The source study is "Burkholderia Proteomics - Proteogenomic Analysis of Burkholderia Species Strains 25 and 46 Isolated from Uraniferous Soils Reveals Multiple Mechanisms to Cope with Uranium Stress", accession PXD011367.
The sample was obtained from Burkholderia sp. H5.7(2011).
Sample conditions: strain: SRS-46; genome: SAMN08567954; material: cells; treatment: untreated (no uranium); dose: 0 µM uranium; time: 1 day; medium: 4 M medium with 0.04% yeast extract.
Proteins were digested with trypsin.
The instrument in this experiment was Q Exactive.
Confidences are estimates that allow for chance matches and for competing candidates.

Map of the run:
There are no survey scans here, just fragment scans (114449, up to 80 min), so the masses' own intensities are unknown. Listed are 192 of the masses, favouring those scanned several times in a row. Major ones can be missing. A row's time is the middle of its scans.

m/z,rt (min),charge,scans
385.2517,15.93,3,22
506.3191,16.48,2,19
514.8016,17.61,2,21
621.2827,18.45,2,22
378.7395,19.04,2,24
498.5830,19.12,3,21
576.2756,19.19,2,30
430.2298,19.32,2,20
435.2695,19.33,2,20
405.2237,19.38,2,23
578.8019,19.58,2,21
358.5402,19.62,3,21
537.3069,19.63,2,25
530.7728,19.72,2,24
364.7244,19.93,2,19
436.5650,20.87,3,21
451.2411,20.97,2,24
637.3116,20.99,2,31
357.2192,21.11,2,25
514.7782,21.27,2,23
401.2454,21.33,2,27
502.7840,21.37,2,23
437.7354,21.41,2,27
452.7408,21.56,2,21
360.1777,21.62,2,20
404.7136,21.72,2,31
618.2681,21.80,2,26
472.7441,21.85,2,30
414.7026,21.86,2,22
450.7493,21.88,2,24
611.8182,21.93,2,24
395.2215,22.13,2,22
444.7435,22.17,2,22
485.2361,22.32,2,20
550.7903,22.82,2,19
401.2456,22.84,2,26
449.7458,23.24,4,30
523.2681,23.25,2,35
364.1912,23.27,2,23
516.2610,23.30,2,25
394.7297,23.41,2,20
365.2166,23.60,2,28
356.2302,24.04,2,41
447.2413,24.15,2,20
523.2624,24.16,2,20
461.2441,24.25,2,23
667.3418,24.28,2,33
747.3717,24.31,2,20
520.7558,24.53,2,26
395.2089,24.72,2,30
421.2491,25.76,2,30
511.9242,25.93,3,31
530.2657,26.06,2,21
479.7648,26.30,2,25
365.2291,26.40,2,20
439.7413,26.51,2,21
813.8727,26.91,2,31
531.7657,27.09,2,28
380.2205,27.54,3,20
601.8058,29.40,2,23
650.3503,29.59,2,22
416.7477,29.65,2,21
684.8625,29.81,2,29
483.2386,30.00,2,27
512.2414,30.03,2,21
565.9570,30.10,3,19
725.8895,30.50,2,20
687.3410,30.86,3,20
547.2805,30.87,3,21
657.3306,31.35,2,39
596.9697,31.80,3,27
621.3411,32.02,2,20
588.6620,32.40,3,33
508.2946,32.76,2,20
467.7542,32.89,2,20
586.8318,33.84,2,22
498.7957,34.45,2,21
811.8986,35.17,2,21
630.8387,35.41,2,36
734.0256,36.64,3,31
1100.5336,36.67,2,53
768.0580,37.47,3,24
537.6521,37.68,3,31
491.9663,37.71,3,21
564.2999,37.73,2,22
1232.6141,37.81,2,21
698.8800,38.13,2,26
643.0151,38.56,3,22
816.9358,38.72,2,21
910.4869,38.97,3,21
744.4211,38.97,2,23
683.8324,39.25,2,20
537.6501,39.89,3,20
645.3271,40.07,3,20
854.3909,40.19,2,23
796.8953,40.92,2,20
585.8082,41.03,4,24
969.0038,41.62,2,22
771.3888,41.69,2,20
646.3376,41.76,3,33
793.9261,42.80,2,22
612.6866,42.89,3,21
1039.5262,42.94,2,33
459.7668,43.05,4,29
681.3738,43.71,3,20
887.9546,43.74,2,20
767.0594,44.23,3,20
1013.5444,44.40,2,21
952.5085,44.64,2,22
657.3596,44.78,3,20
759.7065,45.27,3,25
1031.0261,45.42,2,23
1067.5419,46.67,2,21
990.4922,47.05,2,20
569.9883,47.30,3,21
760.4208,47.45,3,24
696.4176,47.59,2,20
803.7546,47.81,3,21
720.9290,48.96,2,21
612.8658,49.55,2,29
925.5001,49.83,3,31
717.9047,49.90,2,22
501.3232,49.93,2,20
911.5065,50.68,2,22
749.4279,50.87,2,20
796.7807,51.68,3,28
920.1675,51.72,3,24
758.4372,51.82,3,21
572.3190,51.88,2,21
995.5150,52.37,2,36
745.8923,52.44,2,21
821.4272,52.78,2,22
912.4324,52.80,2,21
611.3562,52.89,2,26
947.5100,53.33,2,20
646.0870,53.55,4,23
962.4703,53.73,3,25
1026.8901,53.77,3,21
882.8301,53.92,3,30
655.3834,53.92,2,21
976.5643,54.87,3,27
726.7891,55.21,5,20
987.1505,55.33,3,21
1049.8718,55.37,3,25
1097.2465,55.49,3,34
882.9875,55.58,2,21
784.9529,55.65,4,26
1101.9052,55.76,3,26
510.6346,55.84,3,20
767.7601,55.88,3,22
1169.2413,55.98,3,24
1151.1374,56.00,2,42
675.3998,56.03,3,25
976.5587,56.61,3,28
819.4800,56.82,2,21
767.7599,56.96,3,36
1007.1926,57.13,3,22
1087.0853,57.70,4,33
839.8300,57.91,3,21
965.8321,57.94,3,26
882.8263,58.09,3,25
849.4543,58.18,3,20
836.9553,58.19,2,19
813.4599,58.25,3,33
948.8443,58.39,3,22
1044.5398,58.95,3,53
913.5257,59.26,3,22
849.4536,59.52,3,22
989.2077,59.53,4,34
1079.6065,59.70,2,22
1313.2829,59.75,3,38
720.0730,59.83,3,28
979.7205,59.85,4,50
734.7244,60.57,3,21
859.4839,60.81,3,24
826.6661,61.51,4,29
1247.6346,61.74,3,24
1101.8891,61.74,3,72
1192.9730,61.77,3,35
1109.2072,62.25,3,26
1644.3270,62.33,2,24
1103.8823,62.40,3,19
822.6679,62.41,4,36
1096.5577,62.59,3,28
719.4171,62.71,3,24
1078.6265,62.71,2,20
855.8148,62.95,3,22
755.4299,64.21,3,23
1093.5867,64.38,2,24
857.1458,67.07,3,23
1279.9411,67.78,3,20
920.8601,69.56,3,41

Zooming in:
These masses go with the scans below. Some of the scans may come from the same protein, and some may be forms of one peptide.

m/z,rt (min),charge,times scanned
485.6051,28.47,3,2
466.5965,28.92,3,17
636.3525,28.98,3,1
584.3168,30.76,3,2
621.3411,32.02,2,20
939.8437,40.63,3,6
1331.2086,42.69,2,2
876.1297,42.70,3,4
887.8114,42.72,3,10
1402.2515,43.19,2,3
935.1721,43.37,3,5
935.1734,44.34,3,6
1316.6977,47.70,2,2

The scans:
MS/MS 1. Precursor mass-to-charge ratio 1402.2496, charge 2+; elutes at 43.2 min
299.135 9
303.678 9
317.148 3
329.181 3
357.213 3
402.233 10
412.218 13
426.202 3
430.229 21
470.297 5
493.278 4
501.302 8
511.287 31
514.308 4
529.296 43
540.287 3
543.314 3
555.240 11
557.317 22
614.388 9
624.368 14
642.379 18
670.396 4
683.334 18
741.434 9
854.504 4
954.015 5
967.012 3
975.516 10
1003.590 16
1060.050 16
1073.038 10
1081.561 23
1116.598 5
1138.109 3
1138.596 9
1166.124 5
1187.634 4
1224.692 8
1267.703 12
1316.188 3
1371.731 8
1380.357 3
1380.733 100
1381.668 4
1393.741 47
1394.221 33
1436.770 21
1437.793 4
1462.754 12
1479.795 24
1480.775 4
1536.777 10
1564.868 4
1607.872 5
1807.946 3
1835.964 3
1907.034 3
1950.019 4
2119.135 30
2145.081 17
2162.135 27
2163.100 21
Candidates, best first:
- TASGIVIPDAAAEKPDQGEVLAIGPGK(carb)R (65%)
Explained peaks: b4-H2O+ (299.135), b4+ (317.148), internal-AEK (329.181), internal-SGIV (357.213), a5+ (402.233), b5-H2O+ (412.218), b5+ (430.229), a6+ (501.302), b6-H2O+ (511.287), b6+ (529.296), y5-NH3+ (540.287), internal-PDAAAE (555.240), y5+ (557.317), a7+ (614.388), b7-H2O+ (624.368), b7+ (642.379), y6+ (670.396), y7+ (741.434), y8+ (854.504), y19-NH3++ (967.012), y19++ (975.516), y21-NH3++ (1073.038), y21++ (1081.561), y22++ (1138.109), y23++ (1187.634), y12+ (1267.703), y26++ (1316.188), precursor-NH3++ (1393.741), y14-NH3+ (1462.754), y14+ (1479.795), b16+ (1536.777), y15+ (1607.872), y17+ (1807.946), b20+ (1950.019), y21-NH3+ (2145.081), y21+ (2162.135)

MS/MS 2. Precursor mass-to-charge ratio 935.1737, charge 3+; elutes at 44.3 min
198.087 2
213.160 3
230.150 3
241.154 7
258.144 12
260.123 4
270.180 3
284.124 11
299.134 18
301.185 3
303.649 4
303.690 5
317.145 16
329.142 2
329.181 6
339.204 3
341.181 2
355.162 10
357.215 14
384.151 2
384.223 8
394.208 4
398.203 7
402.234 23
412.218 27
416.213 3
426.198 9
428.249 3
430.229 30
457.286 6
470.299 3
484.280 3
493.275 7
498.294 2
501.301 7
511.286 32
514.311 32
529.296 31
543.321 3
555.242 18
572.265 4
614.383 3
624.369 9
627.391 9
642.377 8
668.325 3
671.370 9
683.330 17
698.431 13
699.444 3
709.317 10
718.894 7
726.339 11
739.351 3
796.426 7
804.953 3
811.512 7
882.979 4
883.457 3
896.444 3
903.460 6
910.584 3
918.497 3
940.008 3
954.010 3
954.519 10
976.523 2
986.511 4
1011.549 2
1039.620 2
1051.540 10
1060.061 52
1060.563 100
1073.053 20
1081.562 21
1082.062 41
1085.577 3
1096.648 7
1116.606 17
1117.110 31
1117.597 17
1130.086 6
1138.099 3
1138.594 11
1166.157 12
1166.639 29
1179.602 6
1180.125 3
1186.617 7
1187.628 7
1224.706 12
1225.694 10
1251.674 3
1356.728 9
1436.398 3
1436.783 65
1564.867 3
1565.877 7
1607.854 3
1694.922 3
Candidates, best first: unassigned

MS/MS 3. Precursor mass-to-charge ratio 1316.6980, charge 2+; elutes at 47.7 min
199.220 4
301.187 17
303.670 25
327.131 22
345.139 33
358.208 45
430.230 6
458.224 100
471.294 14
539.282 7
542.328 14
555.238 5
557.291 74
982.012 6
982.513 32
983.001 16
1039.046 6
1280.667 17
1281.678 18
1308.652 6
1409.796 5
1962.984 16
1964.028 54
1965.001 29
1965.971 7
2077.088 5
Candidates, best first:
- (fo)-TASGIVIPDAAAEKPDQGEVLAIGPGK (30%)
Explained peaks: y3+ (301.187), b4-H2O+ (327.131), b4+ (345.139), y4+ (358.208), a5+ (430.230), b5+ (458.224), y5+ (471.294), b6-H2O+ (539.282), y6+ (542.328), internal-PDAAAE (555.238), b6+ (557.291), y20++ (982.012), y13+ (1280.667), y13+ M+1 (1281.678), y20+ (1962.984)

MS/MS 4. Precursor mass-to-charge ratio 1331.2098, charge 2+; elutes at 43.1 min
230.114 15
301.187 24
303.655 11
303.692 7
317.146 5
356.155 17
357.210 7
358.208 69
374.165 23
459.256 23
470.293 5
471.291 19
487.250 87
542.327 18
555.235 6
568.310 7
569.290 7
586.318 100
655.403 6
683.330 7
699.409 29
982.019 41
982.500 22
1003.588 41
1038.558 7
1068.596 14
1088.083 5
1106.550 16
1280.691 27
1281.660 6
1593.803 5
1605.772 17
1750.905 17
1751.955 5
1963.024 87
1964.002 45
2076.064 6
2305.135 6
Candidates, best first:
- (cam)-TASGIVIPDAAAEKPDQGEVLAIGPGK (60%)
Explained peaks: b2+ (230.114), y3+ (301.187), b3+ (317.146), b4-H2O+ (356.155), internal-SGIV (357.210), y4+ (358.208), b4+ (374.165), a5+ (459.256), y5+ (471.291), b5+ (487.250), y6+ (542.327), b6-H2O+ (568.310), b6+ (586.318), y7+ (655.403), b7+ (699.409), y20++ (982.019), y21++ (1038.558), y11+ (1068.596), y22++ (1088.083), y13+ (1280.691), b16+ (1593.803), y18+ (1750.905), y20+ (1963.024), y21+ (2076.064)

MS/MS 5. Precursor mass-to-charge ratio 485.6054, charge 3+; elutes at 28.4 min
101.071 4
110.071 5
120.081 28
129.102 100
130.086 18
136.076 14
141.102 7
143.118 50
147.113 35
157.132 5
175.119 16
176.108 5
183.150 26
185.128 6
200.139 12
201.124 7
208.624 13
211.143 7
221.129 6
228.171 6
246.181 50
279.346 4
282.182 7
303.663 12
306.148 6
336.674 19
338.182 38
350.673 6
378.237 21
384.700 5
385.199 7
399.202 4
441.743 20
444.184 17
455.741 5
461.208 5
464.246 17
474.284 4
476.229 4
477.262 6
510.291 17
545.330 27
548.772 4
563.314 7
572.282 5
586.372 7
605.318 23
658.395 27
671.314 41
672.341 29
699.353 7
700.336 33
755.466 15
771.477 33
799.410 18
Candidates, best first:
- RD(cam)DKGAPIALDVK (35%)
- RDD(cam)KGAPIALDVK (30%)
- (cam)-RDDKGAPIALDVK (5%)
Explained peaks for the first candidate: y1-H2O+ (129.102), y1-NH3+ (130.086), y1+ (147.113), y2-H2O+ (228.171), y2+ (246.181), internal-API (282.182), b5-H2O++ (306.148), b6++ (350.673), y7++ (378.237), b7++ (399.202), b3+ (444.184), b8++ (455.741), internal-PIALD (510.291), y5+ (545.330), b4+ (572.282), b11++ (605.318), a6+ (672.341), b6+ (700.336), y7+ (755.466)

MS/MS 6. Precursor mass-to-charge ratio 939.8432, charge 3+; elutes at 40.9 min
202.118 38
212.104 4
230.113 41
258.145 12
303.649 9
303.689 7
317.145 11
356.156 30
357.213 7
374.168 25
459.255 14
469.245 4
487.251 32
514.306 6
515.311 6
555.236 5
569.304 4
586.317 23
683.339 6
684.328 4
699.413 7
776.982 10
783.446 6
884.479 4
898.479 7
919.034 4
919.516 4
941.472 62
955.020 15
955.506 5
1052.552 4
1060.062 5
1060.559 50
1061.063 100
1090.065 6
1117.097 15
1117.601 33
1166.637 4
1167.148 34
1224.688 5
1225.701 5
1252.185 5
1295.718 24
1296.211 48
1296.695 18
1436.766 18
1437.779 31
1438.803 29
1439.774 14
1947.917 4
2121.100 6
Candidates, best first:
- (cam)-TASGIVIPDAAAEKPDQGEVLAIGPGKR (35%)
Explained peaks: a2+ (202.118), b2-H2O+ (212.104), b2+ (230.113), internal-SGI (258.145), b3+ (317.145), b4-H2O+ (356.156), internal-SGIV (357.213), b4+ (374.168), a5+ (459.255), b5-H2O+ (469.245), b5+ (487.251), y5+ (514.306), internal-PDAAAE (555.236), b6+ (586.317), b7+ (699.413), y21++ (1060.062), b21++ (1060.559), b21++ M+1 (1061.063), y12+ (1224.688), y12+ M+1 (1225.701), y14+ (1436.766), y14+ M+1 (1437.779)

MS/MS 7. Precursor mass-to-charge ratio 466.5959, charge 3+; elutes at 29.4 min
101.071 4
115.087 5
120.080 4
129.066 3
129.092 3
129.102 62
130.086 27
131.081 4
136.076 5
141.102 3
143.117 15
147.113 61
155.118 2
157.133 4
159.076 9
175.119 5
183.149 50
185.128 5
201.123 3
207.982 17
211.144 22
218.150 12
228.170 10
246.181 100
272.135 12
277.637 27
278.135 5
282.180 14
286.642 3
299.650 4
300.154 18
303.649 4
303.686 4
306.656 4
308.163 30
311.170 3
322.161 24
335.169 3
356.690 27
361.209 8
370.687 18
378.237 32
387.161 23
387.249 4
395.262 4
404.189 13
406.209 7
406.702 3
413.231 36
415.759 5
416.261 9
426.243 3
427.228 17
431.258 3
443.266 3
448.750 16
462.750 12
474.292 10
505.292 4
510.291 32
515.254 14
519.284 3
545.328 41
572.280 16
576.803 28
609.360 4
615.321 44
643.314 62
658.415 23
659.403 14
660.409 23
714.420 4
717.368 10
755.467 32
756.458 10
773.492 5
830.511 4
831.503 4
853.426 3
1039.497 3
Candidates, best first:
- RDDKGAPIALDVK (99%)
Explained peaks: internal-GA-CO (101.071), internal-GA (129.066), y1-H2O+ (129.102), y1-NH3+ (130.086), y1+ (147.113), internal-IA-CO (157.133), internal-PI-CO (183.149), internal-IA (185.128), internal-PI (211.144), y2-H2O+ (228.170), y2+ (246.181), b2+ (272.135), b5-H2O++ (277.637), internal-API (282.180), b5++ (286.642), internal-ALD (300.154), b6++ (322.161), y3+ (361.209), b7++ (370.687), y7++ (378.237), b3+ (387.161), internal-PIAL (395.262), b8++ (427.228), b9++ (462.750), y4+ (474.292), b10-H2O++ (510.291), b4+ (515.254), b10++ (519.284), y5+ (545.328), b5+ (572.280), b11++ (576.803), internal-PIALDV (609.360), a6+ (615.321), b6+ (643.314), y6+ (658.415), y7+ (755.467)

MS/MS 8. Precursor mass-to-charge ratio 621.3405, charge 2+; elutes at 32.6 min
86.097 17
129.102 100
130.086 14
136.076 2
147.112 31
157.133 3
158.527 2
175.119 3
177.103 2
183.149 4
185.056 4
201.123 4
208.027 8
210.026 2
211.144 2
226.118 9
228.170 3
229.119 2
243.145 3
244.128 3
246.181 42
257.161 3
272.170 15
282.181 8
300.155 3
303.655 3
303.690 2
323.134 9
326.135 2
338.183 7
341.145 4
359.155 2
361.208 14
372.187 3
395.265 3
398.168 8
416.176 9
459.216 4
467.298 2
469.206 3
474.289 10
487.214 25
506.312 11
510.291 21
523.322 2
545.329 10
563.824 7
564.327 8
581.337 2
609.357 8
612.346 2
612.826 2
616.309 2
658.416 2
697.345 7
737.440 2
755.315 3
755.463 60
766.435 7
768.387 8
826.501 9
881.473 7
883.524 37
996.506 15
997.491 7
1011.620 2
Compared with scan 7, this peptide measures about 156.10 Da lighter. Recurring here: scan 7's y1+, y2+, y3+, y4+, y5+, y6+ and y7+. Shifted by that mass: that scan's b4+ to 359.155 (b3+ here), b5+ to 416.176 (b4+ here), b6+ to 487.214 (b5+ here).
Candidates, best first:
- DDKGAPIALDVK (99%)
Explained peaks: immonium L/I (86.097), y1-H2O+ (129.102), y1-NH3+ (130.086), y1+ (147.112), internal-PI-CO (183.149), internal-LD-CO (201.123), internal-PI (211.144), internal-GAP (226.118), y2-H2O+ (228.170), internal-LD (229.119), internal-DK (244.128), y2+ (246.181), internal-KGA (257.161), internal-API (282.181), internal-ALD (300.155), b3-H2O+ (341.145), b3+ (359.155), y3+ (361.208), internal-DKGA (372.187), internal-PIAL (395.265), b4-H2O+ (398.168), b4+ (416.176), a5+ (459.216), b5-H2O+ (469.206), y4+ (474.289), b5+ (487.214), y10++ (506.312), internal-PIALD (510.291), y5+ (545.329), y11++ (563.824), y11++ M+1 (564.327), internal-PIALDV (609.357), precursor-NH3++ (612.826), y6+ (658.416), b7+ (697.345), y7+ (755.463), b8+ (768.387), y8+ (826.501), b9+ (881.473), y9+ (883.524), b10+ (996.506), y10+ (1011.620)

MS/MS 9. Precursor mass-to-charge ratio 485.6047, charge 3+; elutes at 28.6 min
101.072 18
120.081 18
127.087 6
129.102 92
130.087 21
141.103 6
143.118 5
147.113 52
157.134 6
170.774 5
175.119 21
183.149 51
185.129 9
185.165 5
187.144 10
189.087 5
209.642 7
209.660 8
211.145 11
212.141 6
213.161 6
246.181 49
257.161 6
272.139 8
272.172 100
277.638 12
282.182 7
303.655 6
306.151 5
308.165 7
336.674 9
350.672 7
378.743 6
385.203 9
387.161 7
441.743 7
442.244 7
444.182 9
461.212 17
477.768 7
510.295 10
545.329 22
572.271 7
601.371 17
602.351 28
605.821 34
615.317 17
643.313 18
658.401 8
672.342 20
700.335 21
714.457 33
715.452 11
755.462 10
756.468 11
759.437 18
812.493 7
Candidates, best first:
- RDD(cam)KGAPIALDVK (35%)
- RD(cam)DKGAPIALDVK (15%)
- RDDK(cam)GAPIALDVK (10%)
- (cam)-RDDKGAPIALDVK (5%)
Explained peaks for the first candidate: y1-H2O+ (129.102), y1-NH3+ (130.087), y1+ (147.113), y2+ (246.181), internal-KGA (257.161), b2+ (272.139), b4-H2O++ (277.638), internal-API (282.182), b5-H2O++ (306.151), b6++ (350.672), b3+ (444.182), internal-PIALD (510.295), y5+ (545.329), b4+ (572.271), y6+ (658.401), a6+ (672.342), b6+ (700.335), y7+ (755.462)

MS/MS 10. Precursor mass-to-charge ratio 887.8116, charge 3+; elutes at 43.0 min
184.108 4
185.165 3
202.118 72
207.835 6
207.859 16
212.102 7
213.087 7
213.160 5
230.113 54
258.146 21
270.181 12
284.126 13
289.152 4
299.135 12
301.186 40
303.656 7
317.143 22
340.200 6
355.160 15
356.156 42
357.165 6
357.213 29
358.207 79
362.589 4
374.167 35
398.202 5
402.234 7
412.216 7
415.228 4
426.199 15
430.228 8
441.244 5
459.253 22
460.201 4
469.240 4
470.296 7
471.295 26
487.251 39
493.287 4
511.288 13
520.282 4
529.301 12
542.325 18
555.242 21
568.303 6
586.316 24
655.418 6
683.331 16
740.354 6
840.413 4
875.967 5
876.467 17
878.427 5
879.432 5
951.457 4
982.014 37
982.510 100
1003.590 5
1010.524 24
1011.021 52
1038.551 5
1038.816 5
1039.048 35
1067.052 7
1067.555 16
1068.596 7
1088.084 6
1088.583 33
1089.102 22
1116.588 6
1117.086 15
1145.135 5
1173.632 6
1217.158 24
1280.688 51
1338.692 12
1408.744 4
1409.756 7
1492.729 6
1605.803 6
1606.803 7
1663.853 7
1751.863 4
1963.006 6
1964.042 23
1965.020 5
Candidates, best first:
- (cam)-TASGIVIPDAAAEKPDQGEVLAIGPGK (70%)
Explained peaks: internal-IV-CO (185.165), a2+ (202.118), b2-H2O+ (212.102), internal-PD (213.087), internal-IV (213.160), b2+ (230.113), internal-EK (258.146), internal-GIV (270.181), internal-PDA (284.126), a3+ (289.152), b3-H2O+ (299.135), y3+ (301.186), b3+ (317.143), internal-PDAA (355.160), b4-H2O+ (356.156), internal-SGIV (357.213), y4+ (358.207), b4+ (374.167), internal-PDAAA (426.199), a5+ (459.253), b5-H2O+ (469.240), y5+ (471.295), b5+ (487.251), y6+ (542.325), internal-PDAAAE (555.242), b6-H2O+ (568.303), b6+ (586.316), y7+ (655.418), y18++ (875.967), y20++ (982.014), b10+ (982.510), y21++ (1038.551), y11+ (1068.596), y22++ (1088.084), y13+ (1280.688), y20+ (1963.006)

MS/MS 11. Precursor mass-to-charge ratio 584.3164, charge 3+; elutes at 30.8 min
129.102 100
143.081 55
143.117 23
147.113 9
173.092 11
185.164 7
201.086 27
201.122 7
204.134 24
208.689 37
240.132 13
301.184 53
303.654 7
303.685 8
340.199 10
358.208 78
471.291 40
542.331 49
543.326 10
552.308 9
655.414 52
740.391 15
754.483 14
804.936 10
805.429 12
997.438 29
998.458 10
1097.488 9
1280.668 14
Candidates, best first:
- AAAEKPDQGEVLAIGPGK (99%)
Explained peaks: y1-H2O+ (129.102), b2+ (143.081), y1+ (147.113), internal-AE-CO (173.092), internal-AE (201.086), y2+ (204.134), y3+ (301.184), y4-H2O+ (340.199), y4+ (358.208), y5+ (471.291), y6+ (542.331), y7+ (655.414), y8+ (754.483), y16++ (804.936), b13+ (1280.668)

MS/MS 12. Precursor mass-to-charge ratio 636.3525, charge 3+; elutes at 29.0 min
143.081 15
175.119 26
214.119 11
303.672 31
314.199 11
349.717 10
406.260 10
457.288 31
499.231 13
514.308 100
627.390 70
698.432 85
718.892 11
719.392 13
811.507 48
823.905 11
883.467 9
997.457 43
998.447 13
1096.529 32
Against scan 11, this peptide measures about 156.11 Da heavier. The peaks in common include that scan's b2+. Moved by the same mass: that scan's y3+ to 457.288 (y4+ here), y4+ to 514.308 (y5+ here), y5+ to 627.390 (y6+ here), y6+ to 698.432 (y7+ here), y7+ to 811.507 (y8+ here).
Candidates, best first:
- AAAEKPDQGEVLAIGPGKR (99%)
Explained peaks: b2+ (143.081), y1+ (175.119), b3+ (214.119), y6++ (314.199), y7++ (349.717), y8++ (406.260), y4+ (457.288), b10++ (499.231), y5+ (514.308), y6+ (627.390), y7+ (698.432), y14++ (718.892), y14++ M+1 (719.392), y8+ (811.507), b10+ (997.457), b11+ (1096.529)

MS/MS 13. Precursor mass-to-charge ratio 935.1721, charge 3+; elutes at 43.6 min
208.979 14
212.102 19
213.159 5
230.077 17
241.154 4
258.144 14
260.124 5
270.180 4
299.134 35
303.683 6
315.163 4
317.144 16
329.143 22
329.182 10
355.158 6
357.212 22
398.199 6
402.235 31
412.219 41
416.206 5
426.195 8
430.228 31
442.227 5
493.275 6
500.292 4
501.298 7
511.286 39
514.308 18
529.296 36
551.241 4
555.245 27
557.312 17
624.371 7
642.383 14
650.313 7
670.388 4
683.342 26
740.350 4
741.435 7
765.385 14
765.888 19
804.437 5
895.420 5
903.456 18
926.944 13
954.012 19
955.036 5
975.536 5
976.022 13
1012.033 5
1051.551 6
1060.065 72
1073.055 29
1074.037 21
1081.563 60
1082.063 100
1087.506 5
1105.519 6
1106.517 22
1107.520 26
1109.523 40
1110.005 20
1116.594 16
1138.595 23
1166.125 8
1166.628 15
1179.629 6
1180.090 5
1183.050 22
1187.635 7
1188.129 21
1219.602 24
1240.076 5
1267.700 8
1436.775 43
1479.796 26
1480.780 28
Candidates, best first:
- TASGIVIPDAAAEKPDQGEVLAIGPGK(carb)R (35%)
Explained peaks: internal-GPG (212.102), internal-SGI (258.144), b3+ (260.124), internal-GIV (270.180), b4-H2O+ (299.134), b4+ (317.144), internal-DAAA (329.143), internal-AEK (329.182), internal-PDAA (355.158), internal-SGIV (357.212), a5+ (402.235), b5-H2O+ (412.219), internal-PDAAA (426.195), b5+ (430.228), y4+ (500.292), a6+ (501.298), b6-H2O+ (511.286), b6+ (529.296), y5+ (557.312), b7-H2O+ (624.371), b7+ (642.383), y6+ (670.388), y7+ (741.435), y15++ (804.437), y19++ (975.536), y21-NH3++ (1073.055), y21++ (1081.563), y21++ M+1 (1082.063), y23++ (1187.635), y12+ (1267.700), y14+ (1479.796)

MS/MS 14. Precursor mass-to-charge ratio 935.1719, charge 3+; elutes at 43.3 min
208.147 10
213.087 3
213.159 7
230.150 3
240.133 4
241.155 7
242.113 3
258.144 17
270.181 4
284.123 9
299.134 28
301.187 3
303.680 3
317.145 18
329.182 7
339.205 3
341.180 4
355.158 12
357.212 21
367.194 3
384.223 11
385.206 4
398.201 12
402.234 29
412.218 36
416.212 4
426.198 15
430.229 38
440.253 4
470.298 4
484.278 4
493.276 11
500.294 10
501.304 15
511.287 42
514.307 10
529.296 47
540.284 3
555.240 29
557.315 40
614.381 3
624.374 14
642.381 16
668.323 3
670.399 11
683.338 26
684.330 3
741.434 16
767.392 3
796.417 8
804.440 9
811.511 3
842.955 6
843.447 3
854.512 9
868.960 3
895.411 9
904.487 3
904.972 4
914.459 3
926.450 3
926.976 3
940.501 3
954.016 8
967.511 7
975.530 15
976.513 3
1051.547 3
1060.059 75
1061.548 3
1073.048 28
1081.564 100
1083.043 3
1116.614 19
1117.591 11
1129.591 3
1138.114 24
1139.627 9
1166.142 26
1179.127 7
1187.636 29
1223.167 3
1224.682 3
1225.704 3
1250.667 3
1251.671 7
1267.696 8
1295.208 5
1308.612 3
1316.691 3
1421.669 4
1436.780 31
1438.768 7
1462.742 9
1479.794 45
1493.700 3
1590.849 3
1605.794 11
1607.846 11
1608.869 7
Candidates, best first:
- TASGIVIPDAAAEKPDQGEVLAIGPGK(carb)R (50%)
Explained peaks: internal-PD (213.087), internal-IV (213.159), internal-EK-CO (230.150), internal-EK-H2O (240.133), b3-H2O+ (242.113), internal-EK (258.144), internal-GIV (270.181), internal-PDA (284.123), b4-H2O+ (299.134), b4+ (317.145), internal-AEK (329.182), internal-KPD (341.180), internal-PDAA (355.158), internal-SGIV (357.212), a5+ (402.234), b5-H2O+ (412.218), internal-PDAAA (426.198), b5+ (430.229), y4+ (500.294), a6+ (501.304), b6-H2O+ (511.287), b6+ (529.296), y5-NH3+ (540.284), internal-PDAAAE (555.240), y5+ (557.315), b7-H2O+ (624.374), b7+ (642.381), y6+ (670.399), y7+ (741.434), y15++ (804.440), y8+ (854.512), y16++ (868.960), y17++ (904.487), y19++ (975.530), y21-NH3++ (1073.048), y21++ (1081.564), y22-NH3++ (1129.591), y22++ (1138.114), y23-NH3++ (1179.127), y23++ (1187.636), y12-NH3+ (1250.667), y12+ (1267.696), y14-NH3+ (1462.742), y14+ (1479.794), y15-NH3+ (1590.849)

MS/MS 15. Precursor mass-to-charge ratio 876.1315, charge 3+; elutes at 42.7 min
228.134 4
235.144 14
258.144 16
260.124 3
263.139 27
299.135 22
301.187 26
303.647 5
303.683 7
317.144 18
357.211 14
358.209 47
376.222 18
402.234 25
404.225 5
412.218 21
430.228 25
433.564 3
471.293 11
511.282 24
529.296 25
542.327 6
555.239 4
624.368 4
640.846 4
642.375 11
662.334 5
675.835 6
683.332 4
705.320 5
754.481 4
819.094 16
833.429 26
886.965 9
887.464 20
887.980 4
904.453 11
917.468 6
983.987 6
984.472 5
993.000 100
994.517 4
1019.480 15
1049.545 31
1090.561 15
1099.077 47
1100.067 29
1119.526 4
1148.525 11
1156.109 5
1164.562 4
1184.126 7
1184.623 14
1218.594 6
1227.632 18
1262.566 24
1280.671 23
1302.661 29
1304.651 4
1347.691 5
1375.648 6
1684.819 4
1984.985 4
Relative to scan 11, the neutral mass is about 875.45 Da heavier. The peaks in common include that scan's y3+, y4+, y5+, y6+ and y8+.
Candidates, best first:
- TASGIVIPDAAAEKPDQGEVLAIGPGK with a sodium ion in place of a proton (+21.982 Da) (unlocalised) (90%)
Explained peaks: internal-SGI (258.144), b3+ (260.124), b4-H2O+ (299.135), y3+ (301.187), b4+ (317.144), internal-SGIV (357.211), y4+ (358.209), a5+ (402.234), b5-H2O+ (412.218), b5+ (430.228), y5+ (471.293), b6-H2O+ (511.282), b6+ (529.296), y6+ (542.327), b7-H2O+ (624.368), y13++ (640.846), b7+ (642.375), y8+ (754.481), y18++ (886.965), y18++ M+1 (887.464), y20-H2O++ (983.987), y20-NH3++ (984.472), y20++ (993.000), y21++ (1049.545), y22-NH3++ (1090.561), y22++ (1099.077), y24++ (1184.126), y24++ M+1 (1184.623), b13+ (1218.594), y25++ (1227.632), y13+ (1280.671), y20+ (1984.985)

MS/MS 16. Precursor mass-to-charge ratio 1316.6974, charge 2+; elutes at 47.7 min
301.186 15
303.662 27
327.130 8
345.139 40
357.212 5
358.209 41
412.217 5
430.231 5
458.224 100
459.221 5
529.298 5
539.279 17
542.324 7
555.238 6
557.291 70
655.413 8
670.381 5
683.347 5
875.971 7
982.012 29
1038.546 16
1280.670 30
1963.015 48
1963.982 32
Candidates, best first:
- (fo)-TASGIVIPDAAAEKPDQGEVLAIGPGK (30%)
Explained peaks: y3+ (301.186), b4-H2O+ (327.130), b4+ (345.139), internal-SGIV (357.212), y4+ (358.209), a5+ (430.231), b5+ (458.224), a6+ (529.298), b6-H2O+ (539.279), y6+ (542.324), internal-PDAAAE (555.238), b6+ (557.291), y7+ (655.413), b7+ (670.381), y18++ (875.971), y20++ (982.012), y21++ (1038.546), y13+ (1280.670), y20+ (1963.015)

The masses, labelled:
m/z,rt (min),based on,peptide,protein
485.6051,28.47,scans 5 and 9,RDD(cam)KGAPIALDVK (only a guess),"groES, if the peptide is right"
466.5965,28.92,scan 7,RDDKGAPIALDVK,groES
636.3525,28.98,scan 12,AAAEKPDQGEVLAIGPGKR,groES
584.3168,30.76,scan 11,AAAEKPDQGEVLAIGPGK,groES
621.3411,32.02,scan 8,DDKGAPIALDVK,groES
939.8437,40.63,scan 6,(cam)-TASGIVIPDAAAEKPDQGEVLAIGPGKR (only a guess),"groES, if the peptide is right"
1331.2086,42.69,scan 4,(cam)-TASGIVIPDAAAEKPDQGEVLAIGPGK (uncertain),"groES, if the peptide is right"
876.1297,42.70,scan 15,TASGIVIPDAAAEKPDQGEVLAIGPGK + a sodium ion in place of a proton (+21.982 Da) (site open),groES
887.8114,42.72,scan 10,(cam)-TASGIVIPDAAAEKPDQGEVLAIGPGK (uncertain),"groES, if the peptide is right"
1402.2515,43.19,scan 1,TASGIVIPDAAAEKPDQGEVLAIGPGK(carb)R (uncertain),"groES, if the peptide is right"
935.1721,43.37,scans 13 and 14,TASGIVIPDAAAEKPDQGEVLAIGPGK(carb)R (only a guess),"groES, if the peptide is right"
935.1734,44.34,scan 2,no label,-
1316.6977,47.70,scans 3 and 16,(fo)-TASGIVIPDAAAEKPDQGEVLAIGPGK (only a guess),"groES, if the peptide is right"

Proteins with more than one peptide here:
- Scans 7, 8, 11, 12 and 15: 5 peptides of Co-chaperonin GroES (groES, Q9ZFE1, Burkholderia cepacia). These scans cover residues 21-60 of its 97 residues. Scans 1, 3, 4, 5, 6, 9, 10, 13, 14 and 16 may belong here too.